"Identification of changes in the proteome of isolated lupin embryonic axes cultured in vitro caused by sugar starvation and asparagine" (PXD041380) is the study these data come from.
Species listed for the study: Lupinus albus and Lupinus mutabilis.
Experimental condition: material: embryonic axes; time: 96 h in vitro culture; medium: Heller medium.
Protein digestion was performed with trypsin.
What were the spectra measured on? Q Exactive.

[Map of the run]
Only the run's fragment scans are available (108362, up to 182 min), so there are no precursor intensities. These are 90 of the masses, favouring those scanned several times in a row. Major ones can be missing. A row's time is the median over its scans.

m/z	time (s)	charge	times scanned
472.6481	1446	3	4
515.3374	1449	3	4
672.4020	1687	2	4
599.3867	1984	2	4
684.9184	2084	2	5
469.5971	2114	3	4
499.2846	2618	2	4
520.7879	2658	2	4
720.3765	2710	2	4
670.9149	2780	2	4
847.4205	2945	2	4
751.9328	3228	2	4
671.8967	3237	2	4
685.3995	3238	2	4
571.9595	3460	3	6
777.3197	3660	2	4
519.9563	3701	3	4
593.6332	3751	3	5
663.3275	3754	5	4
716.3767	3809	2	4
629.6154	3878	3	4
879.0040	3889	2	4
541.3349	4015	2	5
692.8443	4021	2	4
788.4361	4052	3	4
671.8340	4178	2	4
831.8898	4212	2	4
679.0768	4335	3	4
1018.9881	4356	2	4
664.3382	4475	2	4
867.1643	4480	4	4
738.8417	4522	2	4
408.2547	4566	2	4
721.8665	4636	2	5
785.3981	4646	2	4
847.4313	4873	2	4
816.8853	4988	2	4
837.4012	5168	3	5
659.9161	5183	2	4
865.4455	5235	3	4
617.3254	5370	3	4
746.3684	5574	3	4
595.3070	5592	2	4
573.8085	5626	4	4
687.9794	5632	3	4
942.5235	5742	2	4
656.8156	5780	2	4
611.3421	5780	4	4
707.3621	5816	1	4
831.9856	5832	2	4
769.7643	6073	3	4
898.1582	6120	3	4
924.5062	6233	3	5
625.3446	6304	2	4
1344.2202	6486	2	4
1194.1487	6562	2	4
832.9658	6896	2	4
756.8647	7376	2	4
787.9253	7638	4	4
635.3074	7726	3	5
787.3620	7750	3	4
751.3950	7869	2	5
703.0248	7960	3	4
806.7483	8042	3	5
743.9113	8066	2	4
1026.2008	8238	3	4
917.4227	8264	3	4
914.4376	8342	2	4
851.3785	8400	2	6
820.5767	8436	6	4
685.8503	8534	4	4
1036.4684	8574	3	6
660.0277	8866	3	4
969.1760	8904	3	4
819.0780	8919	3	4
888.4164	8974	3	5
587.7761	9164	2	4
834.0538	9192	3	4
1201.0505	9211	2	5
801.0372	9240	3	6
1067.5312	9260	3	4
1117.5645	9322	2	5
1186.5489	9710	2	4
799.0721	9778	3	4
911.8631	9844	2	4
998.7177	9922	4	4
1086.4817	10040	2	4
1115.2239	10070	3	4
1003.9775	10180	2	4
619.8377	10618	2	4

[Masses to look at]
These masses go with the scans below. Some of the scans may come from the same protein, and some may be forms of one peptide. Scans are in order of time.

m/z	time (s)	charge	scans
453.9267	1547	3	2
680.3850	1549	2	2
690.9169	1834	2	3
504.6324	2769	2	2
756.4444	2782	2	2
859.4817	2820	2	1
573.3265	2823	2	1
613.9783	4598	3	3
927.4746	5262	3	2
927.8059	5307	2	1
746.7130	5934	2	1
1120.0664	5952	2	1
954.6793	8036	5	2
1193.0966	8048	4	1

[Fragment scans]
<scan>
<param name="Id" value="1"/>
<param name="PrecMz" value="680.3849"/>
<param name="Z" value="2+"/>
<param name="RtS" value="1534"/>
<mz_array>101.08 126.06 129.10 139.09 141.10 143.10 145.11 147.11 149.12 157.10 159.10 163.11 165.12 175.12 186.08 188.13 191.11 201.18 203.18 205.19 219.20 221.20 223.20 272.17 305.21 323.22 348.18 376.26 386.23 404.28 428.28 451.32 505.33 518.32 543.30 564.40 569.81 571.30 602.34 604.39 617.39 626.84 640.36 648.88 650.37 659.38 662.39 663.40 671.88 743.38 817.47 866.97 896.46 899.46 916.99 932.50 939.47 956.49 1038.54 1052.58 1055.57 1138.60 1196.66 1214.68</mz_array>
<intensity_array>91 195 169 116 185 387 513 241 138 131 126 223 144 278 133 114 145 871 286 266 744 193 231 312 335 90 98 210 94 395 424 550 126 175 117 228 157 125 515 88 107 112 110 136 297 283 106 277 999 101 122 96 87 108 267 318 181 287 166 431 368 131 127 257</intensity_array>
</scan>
Matches:
1) [+304.2054]-VNVAEDRPR [99%]
Peaks accounted for: {"y1+": 175.12, "y2+": 272.17, "tag ion": 305.21, "b1+": 404.28, "y3+": 428.28, "b2+": 518.32, "y4+": 543.30, "b3+": 617.39, "p-NH3++": 671.88, "y6+": 743.38, "b5+": 817.47, "b6+": 932.50, "y8-NH3+": 939.47, "y8+": 956.49}

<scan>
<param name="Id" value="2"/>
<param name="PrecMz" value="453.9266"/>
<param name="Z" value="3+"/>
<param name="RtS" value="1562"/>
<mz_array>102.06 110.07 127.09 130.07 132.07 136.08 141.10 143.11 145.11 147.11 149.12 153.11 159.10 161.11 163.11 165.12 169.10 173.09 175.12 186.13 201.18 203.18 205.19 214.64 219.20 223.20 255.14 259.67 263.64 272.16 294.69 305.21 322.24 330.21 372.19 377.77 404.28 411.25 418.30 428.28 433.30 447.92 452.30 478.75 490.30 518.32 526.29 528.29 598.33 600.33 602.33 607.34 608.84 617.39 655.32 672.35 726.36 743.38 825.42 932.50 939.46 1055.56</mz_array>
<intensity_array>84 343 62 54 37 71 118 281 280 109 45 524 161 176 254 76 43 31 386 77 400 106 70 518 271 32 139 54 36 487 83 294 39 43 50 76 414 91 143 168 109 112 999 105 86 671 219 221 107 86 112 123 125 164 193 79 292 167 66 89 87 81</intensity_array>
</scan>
The same neutral mass as scan 1, at another charge and at about the same time. Shared peaks include scan 1's b1+, b2+, b3+, b6+, y1+, y3+ and y6+.
Matches:
1) [+304.2054]-VNVAEDRPR [98%]
Peaks accounted for: {"y1+": 175.12, "y3++": 214.64, "y4-NH3++": 263.64, "tag ion": 305.21, "y6++": 372.19, "b1+": 404.28, "y3-NH3+": 411.25, "y3+": 428.28, "p-H2O+++": 447.92, "y8++": 478.75, "b2+": 518.32, "b3+": 617.39, "y5-NH3+": 655.32, "y5+": 672.35, "y6-NH3+": 726.36, "y6+": 743.38, "y7-NH3+": 825.42, "b6+": 932.50, "y8-NH3+": 939.46}

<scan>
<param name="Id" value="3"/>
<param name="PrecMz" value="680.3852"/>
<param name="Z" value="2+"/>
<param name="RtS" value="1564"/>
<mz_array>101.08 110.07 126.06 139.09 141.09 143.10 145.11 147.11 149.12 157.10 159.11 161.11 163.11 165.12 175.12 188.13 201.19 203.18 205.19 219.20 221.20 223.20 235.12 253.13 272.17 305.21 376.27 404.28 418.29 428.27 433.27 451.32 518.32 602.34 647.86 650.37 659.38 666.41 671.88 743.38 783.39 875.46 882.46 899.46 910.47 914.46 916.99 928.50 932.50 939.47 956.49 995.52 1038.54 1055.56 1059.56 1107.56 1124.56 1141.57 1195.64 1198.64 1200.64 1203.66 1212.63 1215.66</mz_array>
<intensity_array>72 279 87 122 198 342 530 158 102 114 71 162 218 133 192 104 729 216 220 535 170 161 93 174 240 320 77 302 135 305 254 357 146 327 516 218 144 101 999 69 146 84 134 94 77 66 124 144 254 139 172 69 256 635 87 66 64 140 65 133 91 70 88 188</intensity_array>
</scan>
The same precursor as scan 1. Recurring here: that scan's b1+, b2+, b6+, y1+, y2+, y3+, y6+ and y8+.
Matches:
1) [+304.2054]-VNVAEDRPR [99%]
Peaks accounted for: {"y1+": 175.12, "y2+": 272.17, "tag ion": 305.21, "b1+": 404.28, "y3+": 428.27, "b2+": 518.32, "p-NH3++": 671.88, "y6+": 743.38, "b6+": 932.50, "y8-NH3+": 939.47, "y8+": 956.49}

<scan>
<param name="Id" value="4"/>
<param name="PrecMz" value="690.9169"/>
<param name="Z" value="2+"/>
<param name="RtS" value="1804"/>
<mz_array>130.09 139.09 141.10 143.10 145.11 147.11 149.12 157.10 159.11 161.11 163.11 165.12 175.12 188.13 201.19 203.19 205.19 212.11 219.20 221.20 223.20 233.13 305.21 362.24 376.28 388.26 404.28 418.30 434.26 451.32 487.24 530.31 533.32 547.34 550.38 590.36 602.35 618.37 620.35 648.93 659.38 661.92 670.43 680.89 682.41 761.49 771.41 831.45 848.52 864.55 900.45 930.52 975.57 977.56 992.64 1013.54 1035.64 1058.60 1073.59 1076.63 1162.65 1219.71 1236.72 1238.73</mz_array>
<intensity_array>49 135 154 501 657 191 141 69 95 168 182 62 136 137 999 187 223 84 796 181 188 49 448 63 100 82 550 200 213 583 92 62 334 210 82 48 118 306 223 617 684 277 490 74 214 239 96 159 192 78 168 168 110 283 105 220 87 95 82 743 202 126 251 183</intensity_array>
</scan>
Matches:
1) [+304.2054]-VESPNVK[+304.2054] [99%]
Peaks accounted for: {"tag ion": 305.21, "b1+": 404.28, "y1+": 451.32, "b2+": 533.32, "b3-H2O+": 602.35, "b3+": 620.35, "p-NH3++": 682.41, "y4+": 761.49, "b5+": 831.45, "y5+": 848.52, "b6+": 930.52, "y6+": 977.56}

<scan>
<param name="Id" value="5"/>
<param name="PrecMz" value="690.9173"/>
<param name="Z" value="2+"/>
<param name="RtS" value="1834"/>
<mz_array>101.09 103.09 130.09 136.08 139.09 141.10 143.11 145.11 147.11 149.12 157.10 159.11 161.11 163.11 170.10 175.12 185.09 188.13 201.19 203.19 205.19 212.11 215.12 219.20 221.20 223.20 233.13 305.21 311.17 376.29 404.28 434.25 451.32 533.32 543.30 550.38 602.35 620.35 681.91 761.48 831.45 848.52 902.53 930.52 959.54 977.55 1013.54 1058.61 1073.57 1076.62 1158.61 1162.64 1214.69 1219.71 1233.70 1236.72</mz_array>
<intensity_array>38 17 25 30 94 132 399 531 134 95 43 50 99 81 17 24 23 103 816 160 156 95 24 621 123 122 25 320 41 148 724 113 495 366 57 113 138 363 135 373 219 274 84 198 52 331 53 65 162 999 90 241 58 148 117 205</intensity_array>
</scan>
Same precursor as scan 4. The peaks in common include that scan's b2+, b3+, b5+, b6+, y1+, y4+, y5+ and y6+.
Matches:
1) [+304.2054]-VESPNVK[+304.2054] [99%]
Peaks accounted for: {"tag ion": 305.21, "internal PNV": 311.17, "a1+": 376.29, "b1+": 404.28, "y1+": 451.32, "b2+": 533.32, "y2+": 550.38, "b3-H2O+": 602.35, "b3+": 620.35, "p-H2O++": 681.91, "y4+": 761.48, "b5+": 831.45, "y5+": 848.52, "a6+": 902.53, "b6+": 930.52, "y6-H2O+": 959.54, "y6+": 977.55}

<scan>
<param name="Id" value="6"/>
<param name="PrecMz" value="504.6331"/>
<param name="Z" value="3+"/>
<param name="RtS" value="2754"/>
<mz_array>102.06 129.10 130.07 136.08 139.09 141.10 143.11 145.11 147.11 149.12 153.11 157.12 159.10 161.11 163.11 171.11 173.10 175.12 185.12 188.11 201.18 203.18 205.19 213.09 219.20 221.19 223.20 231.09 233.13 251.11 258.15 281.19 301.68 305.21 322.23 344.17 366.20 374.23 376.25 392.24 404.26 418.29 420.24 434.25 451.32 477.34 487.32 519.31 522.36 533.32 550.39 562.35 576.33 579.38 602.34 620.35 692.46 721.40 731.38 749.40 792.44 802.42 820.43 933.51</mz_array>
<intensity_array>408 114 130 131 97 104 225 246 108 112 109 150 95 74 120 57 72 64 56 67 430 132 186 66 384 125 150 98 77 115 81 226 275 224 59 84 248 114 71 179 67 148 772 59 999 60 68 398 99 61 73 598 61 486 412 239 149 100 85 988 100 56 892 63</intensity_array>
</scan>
Matches:
1) [+304.2054]-DVTEAIQK[+304.2054] [99%]
Peaks accounted for: {"tag ion": 305.21, "a1+": 392.24, "b1+": 420.24, "y1+": 451.32, "b2+": 519.31, "y2-NH3+": 562.35, "y2+": 579.38, "b3-H2O+": 602.34, "b3+": 620.35, "y3+": 692.46, "a4+": 721.40, "b4-H2O+": 731.38, "b4+": 749.40, "a5+": 792.44, "b5-H2O+": 802.42, "b5+": 820.43, "b6+": 933.51}

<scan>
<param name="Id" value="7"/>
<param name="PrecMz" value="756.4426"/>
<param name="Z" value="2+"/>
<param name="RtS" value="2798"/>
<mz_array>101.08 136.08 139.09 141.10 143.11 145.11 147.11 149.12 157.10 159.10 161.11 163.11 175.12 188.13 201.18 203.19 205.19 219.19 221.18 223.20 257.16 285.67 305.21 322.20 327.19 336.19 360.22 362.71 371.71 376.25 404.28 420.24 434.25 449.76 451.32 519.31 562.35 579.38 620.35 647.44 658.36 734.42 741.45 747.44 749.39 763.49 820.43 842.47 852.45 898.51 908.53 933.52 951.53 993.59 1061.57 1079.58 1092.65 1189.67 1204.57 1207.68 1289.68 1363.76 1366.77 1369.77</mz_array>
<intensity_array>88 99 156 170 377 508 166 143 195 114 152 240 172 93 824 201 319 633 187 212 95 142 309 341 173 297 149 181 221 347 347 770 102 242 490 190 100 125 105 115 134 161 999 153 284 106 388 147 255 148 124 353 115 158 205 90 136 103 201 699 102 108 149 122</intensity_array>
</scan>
The same neutral mass as scan 6, at another charge. Shared peaks include scan 6's b1+, b2+, b3+, b4+, b5+, b6+, y1+ and y2+.
Matches:
1) [+304.2054]-DVTEAIQK[+304.2054] [90%]
Peaks accounted for: {"b1+": 420.24, "y1+": 451.32, "b2+": 519.31, "y2-NH3+": 562.35, "y2+": 579.38, "b3+": 620.35, "p-H2O++": 747.44, "b4+": 749.39, "y4+": 763.49, "b5+": 820.43, "b6+": 933.52, "y6+": 993.59, "b7+": 1061.57, "y7+": 1092.65}

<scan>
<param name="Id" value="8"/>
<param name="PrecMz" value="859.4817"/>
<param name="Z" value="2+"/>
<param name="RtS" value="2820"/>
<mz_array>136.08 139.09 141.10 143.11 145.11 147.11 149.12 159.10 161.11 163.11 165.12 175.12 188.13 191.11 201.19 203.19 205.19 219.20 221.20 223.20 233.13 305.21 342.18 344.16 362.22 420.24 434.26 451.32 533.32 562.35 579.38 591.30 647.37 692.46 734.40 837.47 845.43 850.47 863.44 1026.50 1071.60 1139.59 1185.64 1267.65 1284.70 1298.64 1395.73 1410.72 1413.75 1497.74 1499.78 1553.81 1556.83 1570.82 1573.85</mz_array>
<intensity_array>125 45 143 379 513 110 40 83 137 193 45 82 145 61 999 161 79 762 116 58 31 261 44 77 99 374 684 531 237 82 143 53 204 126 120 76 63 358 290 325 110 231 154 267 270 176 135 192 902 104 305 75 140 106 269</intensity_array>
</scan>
Matches:
1) [+304.2054]-EVNSEYLQK[+304.2054] [99%]
Peaks accounted for: {"imm(Y)": 136.08, "tag ion": 305.21, "b1+": 434.26, "y1+": 451.32, "b2+": 533.32, "y2-NH3+": 562.35, "y2+": 579.38, "b3+": 647.37, "y3+": 692.46, "b4+": 734.40, "b5-H2O+": 845.43, "p-H2O++": 850.47, "b5+": 863.44, "b6+": 1026.50, "y6+": 1071.60, "b7+": 1139.59, "y7+": 1185.64, "b8+": 1267.65}

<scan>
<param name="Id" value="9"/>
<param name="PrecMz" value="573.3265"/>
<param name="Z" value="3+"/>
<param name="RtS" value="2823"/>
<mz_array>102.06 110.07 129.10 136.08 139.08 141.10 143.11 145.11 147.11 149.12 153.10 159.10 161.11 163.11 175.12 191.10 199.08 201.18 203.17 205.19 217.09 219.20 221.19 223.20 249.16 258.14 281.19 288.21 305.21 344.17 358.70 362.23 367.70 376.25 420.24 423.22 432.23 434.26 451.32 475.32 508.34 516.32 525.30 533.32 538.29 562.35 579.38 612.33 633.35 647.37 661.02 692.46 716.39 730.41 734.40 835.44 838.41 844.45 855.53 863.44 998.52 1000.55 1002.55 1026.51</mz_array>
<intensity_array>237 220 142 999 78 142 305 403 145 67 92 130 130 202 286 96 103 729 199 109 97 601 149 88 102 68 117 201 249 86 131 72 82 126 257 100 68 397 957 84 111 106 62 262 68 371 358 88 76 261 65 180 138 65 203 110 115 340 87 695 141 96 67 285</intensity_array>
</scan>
The same neutral mass as scan 8, in a different charge state and at about the same time. Recurring here: scan 8's b2+, b3+, b4+, b5+, b6+, y1+, y2+ and y3+.
Matches:
1) [+304.2054]-EVNSEYLQK[+304.2054] [99%]
Peaks accounted for: {"imm(Y)": 136.08, "tag ion": 305.21, "b1+": 434.26, "y1+": 451.32, "b2+": 533.32, "y2-NH3+": 562.35, "y2+": 579.38, "b3+": 647.37, "y3+": 692.46, "b4-H2O+": 716.39, "b4+": 734.40, "a5+": 835.44, "y4+": 855.53, "b5+": 863.44, "a6+": 998.52, "b6+": 1026.51}

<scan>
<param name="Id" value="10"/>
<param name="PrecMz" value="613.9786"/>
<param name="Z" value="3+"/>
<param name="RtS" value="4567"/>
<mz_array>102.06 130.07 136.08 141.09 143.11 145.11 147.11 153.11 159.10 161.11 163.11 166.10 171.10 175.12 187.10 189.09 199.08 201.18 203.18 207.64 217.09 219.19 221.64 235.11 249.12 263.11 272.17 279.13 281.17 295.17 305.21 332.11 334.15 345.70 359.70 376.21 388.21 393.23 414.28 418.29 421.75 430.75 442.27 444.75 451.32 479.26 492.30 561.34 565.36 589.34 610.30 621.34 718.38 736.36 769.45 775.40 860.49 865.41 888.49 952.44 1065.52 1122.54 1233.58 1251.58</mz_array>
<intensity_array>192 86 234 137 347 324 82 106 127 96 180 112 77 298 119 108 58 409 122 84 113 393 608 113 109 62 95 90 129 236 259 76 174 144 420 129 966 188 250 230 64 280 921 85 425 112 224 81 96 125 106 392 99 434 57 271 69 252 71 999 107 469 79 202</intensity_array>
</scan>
Matches: unknown

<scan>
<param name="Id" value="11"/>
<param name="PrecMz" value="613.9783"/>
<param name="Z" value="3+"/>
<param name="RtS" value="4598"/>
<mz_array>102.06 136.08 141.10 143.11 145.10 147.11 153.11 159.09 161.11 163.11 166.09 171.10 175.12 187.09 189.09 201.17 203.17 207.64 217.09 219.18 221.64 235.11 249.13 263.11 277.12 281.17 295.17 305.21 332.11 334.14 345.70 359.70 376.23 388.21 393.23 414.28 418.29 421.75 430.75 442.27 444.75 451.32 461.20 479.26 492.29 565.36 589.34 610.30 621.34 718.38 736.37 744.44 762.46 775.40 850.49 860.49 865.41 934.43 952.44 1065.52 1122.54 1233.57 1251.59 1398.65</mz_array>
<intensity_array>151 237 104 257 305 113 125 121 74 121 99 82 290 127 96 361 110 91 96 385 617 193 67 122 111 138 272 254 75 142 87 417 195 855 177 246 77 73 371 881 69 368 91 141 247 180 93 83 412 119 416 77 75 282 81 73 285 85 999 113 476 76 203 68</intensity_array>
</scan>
Matches: unknown

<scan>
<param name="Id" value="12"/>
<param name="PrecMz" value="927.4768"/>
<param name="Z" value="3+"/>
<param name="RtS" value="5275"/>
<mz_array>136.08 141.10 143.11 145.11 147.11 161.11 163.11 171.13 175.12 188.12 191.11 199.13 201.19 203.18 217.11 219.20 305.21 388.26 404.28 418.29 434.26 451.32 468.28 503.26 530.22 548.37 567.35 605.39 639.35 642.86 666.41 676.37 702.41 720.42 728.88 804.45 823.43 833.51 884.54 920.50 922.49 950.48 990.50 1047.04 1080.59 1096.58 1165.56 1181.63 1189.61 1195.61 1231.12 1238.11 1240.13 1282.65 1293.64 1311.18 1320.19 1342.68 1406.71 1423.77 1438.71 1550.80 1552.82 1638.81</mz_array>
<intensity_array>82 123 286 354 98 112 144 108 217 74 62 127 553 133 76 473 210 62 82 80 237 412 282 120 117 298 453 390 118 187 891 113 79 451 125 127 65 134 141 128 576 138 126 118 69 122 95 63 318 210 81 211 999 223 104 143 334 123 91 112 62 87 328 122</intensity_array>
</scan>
Matches:
1) [+304.2054]-YVVPTTDDFSNTDSTIN[+0.9840]GPK[+304.2054] [99%]
Peaks accounted for: {"imm(Y)": 136.08, "tag ion": 305.21, "y1+": 451.32, "b1+": 468.28, "y2+": 548.37, "b2+": 567.35, "y3+": 605.39, "b3+": 666.41, "y4-H2O+": 702.41, "y4+": 720.42, "y5+": 833.51, "b7+": 1080.59, "b8+": 1195.61, "b9+": 1342.68}

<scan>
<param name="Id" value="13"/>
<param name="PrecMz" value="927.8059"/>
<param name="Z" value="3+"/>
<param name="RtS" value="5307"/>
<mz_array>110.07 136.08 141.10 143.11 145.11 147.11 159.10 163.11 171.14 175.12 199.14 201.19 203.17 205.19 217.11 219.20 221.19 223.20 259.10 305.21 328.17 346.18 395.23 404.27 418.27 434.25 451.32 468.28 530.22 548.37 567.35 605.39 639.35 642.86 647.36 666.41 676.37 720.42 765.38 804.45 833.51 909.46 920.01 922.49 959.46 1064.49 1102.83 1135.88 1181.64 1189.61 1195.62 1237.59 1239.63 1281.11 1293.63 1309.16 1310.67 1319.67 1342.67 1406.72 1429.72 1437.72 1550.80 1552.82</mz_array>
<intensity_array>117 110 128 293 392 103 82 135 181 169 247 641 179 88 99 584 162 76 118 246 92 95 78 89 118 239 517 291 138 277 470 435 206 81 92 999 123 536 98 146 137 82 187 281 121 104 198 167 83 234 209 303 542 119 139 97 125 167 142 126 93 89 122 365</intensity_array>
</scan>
Matches:
1) [+304.2054]-YVVPTTDDFSNTDSTIN[+0.9840]GPK[+304.2054] isolated at M+1 [75%]
2) [+304.2054]-YVVPTTDDFSN[+0.9840]TDSTIN[+0.9840]GPK[+304.2054] [15%]
Either deamidation, or the instrument picked a heavier isotope.
Peaks accounted for (top candidate): {"imm(Y)": 136.08, "tag ion": 305.21, "y1+": 451.32, "b1+": 468.28, "y2+": 548.37, "b2+": 567.35, "y3+": 605.39, "b3+": 666.41, "y4+": 720.42, "y5+": 833.51, "b8+": 1195.62, "b10+": 1429.72}

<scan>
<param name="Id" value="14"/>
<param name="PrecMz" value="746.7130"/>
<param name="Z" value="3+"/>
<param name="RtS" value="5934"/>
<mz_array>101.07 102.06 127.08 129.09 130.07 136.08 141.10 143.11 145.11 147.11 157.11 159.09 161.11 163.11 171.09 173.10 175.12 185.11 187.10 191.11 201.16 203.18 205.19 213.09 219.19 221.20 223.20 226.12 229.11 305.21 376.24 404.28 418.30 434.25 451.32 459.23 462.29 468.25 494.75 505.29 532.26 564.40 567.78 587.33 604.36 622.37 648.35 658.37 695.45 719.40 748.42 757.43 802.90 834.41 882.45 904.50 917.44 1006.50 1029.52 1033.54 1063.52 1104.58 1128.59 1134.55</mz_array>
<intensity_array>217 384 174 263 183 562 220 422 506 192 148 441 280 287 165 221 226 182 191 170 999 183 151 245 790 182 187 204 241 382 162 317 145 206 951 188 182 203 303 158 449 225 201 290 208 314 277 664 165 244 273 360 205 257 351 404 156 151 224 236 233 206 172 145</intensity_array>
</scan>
Matches:
1) [+304.2054]-EAVDDTAGAAEFVAANNLR [99%]
Peaks accounted for: {"y1-H2O+": 157.11, "y1+": 175.12, "tag ion": 305.21, "b1+": 434.25, "b2+": 505.29, "y5+": 587.33, "b3+": 604.36, "y6+": 658.37, "b4+": 719.40, "y7+": 757.43, "b5+": 834.41, "y8+": 904.50, "b6-H2O+": 917.44, "b7+": 1006.50, "y9+": 1033.54, "b8+": 1063.52, "y10+": 1104.58, "b9+": 1134.55}

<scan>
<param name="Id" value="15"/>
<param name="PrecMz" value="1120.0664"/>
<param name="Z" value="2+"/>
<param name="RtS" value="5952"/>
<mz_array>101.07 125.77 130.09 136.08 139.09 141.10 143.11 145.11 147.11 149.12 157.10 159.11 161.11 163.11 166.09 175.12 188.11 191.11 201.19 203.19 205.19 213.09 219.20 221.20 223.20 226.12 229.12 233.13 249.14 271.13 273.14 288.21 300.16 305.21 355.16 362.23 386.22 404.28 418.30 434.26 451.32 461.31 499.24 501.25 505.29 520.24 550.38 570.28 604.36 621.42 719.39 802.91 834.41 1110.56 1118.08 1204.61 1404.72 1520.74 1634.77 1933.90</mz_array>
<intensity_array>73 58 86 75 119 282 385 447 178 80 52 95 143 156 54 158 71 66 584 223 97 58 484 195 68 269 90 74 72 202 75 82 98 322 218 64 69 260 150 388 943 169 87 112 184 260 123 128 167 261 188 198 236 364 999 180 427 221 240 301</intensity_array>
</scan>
Matches:
1) [+304.2054]-EAVDDTAGAAEFVAANNLR isolated at M+1 [85%]
Peaks accounted for: {"y1+": 175.12, "y2+": 288.21, "tag ion": 305.21, "b1+": 434.26, "b2+": 505.29, "b3+": 604.36, "b4+": 719.39, "b5+": 834.41, "p-H2O++": 1110.56, "y14+": 1404.72, "y16+": 1634.77, "b17-NH3+": 1933.90}

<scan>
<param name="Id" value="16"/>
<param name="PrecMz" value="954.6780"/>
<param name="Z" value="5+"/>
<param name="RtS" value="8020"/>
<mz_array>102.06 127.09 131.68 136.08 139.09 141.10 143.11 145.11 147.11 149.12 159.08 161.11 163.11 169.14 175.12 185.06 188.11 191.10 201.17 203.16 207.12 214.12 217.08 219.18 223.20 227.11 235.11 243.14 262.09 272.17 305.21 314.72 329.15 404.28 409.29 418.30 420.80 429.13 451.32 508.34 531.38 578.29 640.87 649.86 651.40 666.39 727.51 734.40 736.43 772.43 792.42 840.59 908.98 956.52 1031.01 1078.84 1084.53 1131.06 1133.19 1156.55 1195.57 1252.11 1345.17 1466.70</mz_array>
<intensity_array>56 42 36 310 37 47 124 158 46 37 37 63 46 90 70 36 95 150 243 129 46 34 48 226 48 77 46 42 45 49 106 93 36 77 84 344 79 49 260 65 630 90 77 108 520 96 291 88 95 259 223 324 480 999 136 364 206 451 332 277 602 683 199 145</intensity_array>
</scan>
Matches:
1) [+304.2054]-LIPVLLSNM[+15.9949]AYADDDESVIEAEEDGSEPDRDQDLK[+304.2054]PR [90%]
Peaks accounted for: {"imm(Y)": 136.08, "y1+": 175.12, "internal ES": 217.08, "internal EP": 227.11, "y2+": 272.17, "tag ion": 305.21, "y4++": 409.29, "b1+": 418.30, "b2+": 531.38, "y8++": 666.39, "b4+": 727.51, "y10++": 772.43, "b5+": 840.59, "y13++": 908.98, "y15++": 1031.01, "y26+++": 1078.84, "y17++": 1131.06, "y27+++": 1133.19, "y18++": 1195.57, "y19++": 1252.11, "y21++": 1345.17}

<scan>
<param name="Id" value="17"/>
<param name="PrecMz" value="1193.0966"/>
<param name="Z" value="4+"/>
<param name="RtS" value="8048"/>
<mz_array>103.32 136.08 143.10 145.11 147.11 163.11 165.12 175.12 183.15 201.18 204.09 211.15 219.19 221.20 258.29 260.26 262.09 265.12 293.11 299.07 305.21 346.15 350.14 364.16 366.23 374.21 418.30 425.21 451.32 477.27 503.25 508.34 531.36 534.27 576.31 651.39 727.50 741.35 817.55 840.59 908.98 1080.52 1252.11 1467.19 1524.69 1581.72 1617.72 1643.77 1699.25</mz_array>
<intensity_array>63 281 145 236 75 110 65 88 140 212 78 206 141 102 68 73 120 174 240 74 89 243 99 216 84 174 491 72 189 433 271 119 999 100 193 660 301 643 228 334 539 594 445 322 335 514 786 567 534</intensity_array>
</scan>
The same neutral mass as scan 16, in a different charge state and at about the same time. Shared peaks include scan 16's b1+, b4+, b5+, y1+, y13++ and y19++.
Matches:
1) [+304.2054]-LIPVLLSNM[+15.9949]AYADDDESVIEAEEDGSEPDRDQDLK[+304.2054]PR [90%]
Peaks accounted for: {"imm(Y)": 136.08, "y1+": 175.12, "tag ion": 305.21, "internal YAD": 350.14, "b1+": 418.30, "b4+": 727.50, "y4+": 817.55, "b5+": 840.59, "y13++": 908.98, "y19++": 1252.11, "y23++": 1467.19, "y24++": 1524.69, "y26++": 1617.72, "y27++": 1699.25}

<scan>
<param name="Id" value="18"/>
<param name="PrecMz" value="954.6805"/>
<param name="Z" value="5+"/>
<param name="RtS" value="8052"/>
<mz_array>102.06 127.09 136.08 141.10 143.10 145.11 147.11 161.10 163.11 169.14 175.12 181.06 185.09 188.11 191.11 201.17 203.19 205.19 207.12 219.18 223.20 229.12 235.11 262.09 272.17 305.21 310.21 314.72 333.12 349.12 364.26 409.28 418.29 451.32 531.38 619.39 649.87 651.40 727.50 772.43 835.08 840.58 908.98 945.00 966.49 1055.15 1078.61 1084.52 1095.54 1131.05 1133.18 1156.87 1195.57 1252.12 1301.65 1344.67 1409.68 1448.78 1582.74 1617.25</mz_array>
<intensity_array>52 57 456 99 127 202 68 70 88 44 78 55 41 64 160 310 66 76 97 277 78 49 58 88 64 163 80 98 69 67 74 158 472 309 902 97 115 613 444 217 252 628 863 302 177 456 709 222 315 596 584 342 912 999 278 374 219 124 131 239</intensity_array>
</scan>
Same neutral mass as scan 17, in a different charge state and at about the same time. Recurring here: scan 17's b1+, b4+, b5+, y1+, y13++ and y19++.
Matches:
1) [+304.2054]-LIPVLLSNM[+15.9949]AYADDDESVIEAEEDGSEPDRDQDLK[+304.2054]PR [99%]
Peaks accounted for: {"imm(Y)": 136.08, "y1+": 175.12, "internal DL": 229.12, "internal NM[+15.9949]": 262.09, "y2+": 272.17, "tag ion": 305.21, "internal IPV": 310.21, "internal NM[+15.9949]A": 333.12, "internal SNM[+15.9949]": 349.12, "y4++": 409.28, "b1+": 418.29, "b2+": 531.38, "b4+": 727.50, "y10++": 772.43, "y19+++": 835.08, "b5+": 840.58, "y13++": 908.98, "y14++": 966.49, "y25+++": 1055.15, "y16++": 1095.54, "y17++": 1131.05, "y27+++": 1133.18, "y28+++": 1156.87, "y18++": 1195.57, "y19++": 1252.12, "y20++": 1301.65, "y22++": 1409.68}

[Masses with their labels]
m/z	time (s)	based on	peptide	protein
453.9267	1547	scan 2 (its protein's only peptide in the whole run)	[+304.2054]-VNVAEDRPR	Putative RNA recognition motif domain-containing protein (A0A6A4NJD3) (rests on one peptide)
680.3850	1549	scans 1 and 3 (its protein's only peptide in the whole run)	[+304.2054]-VNVAEDRPR	Putative RNA recognition motif domain-containing protein (A0A6A4NJD3) (rests on one peptide)
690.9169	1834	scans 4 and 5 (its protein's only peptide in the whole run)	[+304.2054]-VESPNVK[+304.2054]	inositol-3-phosphate synthase (A0A6A5MIG9) (rests on one peptide)
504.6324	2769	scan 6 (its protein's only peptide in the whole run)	[+304.2054]-DVTEAIQK[+304.2054]	ERBB-3 BINDING PROTEIN 1 (A0A6A5PM17) (rests on one peptide)
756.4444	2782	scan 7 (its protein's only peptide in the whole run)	[+304.2054]-DVTEAIQK[+304.2054]	ERBB-3 BINDING PROTEIN 1 (A0A6A5PM17) (rests on one peptide)
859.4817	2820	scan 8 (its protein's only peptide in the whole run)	[+304.2054]-EVNSEYLQK[+304.2054]	Putative 3-hydroxyacyl-CoA dehydrogenase, Enoyl-CoA hydratase, Isomerase (A0A6A5NS38) (rests on one peptide)
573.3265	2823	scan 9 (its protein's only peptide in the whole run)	[+304.2054]-EVNSEYLQK[+304.2054]	Putative 3-hydroxyacyl-CoA dehydrogenase, Enoyl-CoA hydratase, Isomerase (A0A6A5NS38) (rests on one peptide)
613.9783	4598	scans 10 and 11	unknown	-
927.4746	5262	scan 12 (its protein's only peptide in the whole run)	[+304.2054]-YVVPTTDDFSNTDSTIN[+0.9840]GPK[+304.2054]	Putative glycosyl transferase, family 8, nucleotide-diphospho-sugar transferase (A0A6A4PIH1) (rests on one peptide)
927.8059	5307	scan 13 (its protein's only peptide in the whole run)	[+304.2054]-YVVPTTDDFSNTDSTIN[+0.9840]GPK[+304.2054] isolated at M+1 (uncertain)	Putative glycosyl transferase, family 8, nucleotide-diphospho-sugar transferase (A0A6A4PIH1) (rests on one peptide)
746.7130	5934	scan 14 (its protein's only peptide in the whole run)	[+304.2054]-EAVDDTAGAAEFVAANNLR	Arogenate dehydratase (A0A6A5PFU9) (rests on one peptide)
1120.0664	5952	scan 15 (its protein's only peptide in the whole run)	[+304.2054]-EAVDDTAGAAEFVAANNLR isolated at M+1	Arogenate dehydratase (A0A6A5PFU9) (rests on one peptide)
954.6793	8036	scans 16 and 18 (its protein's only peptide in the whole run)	[+304.2054]-LIPVLLSNM[+15.9949]AYADDDESVIEAEEDGSEPDRDQDLK[+304.2054]PR	Transportin-1 (A0A6A5N879) (rests on one peptide)
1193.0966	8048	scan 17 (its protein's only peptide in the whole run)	[+304.2054]-LIPVLLSNM[+15.9949]AYADDDESVIEAEEDGSEPDRDQDLK[+304.2054]PR	Transportin-1 (A0A6A5N879) (rests on one peptide)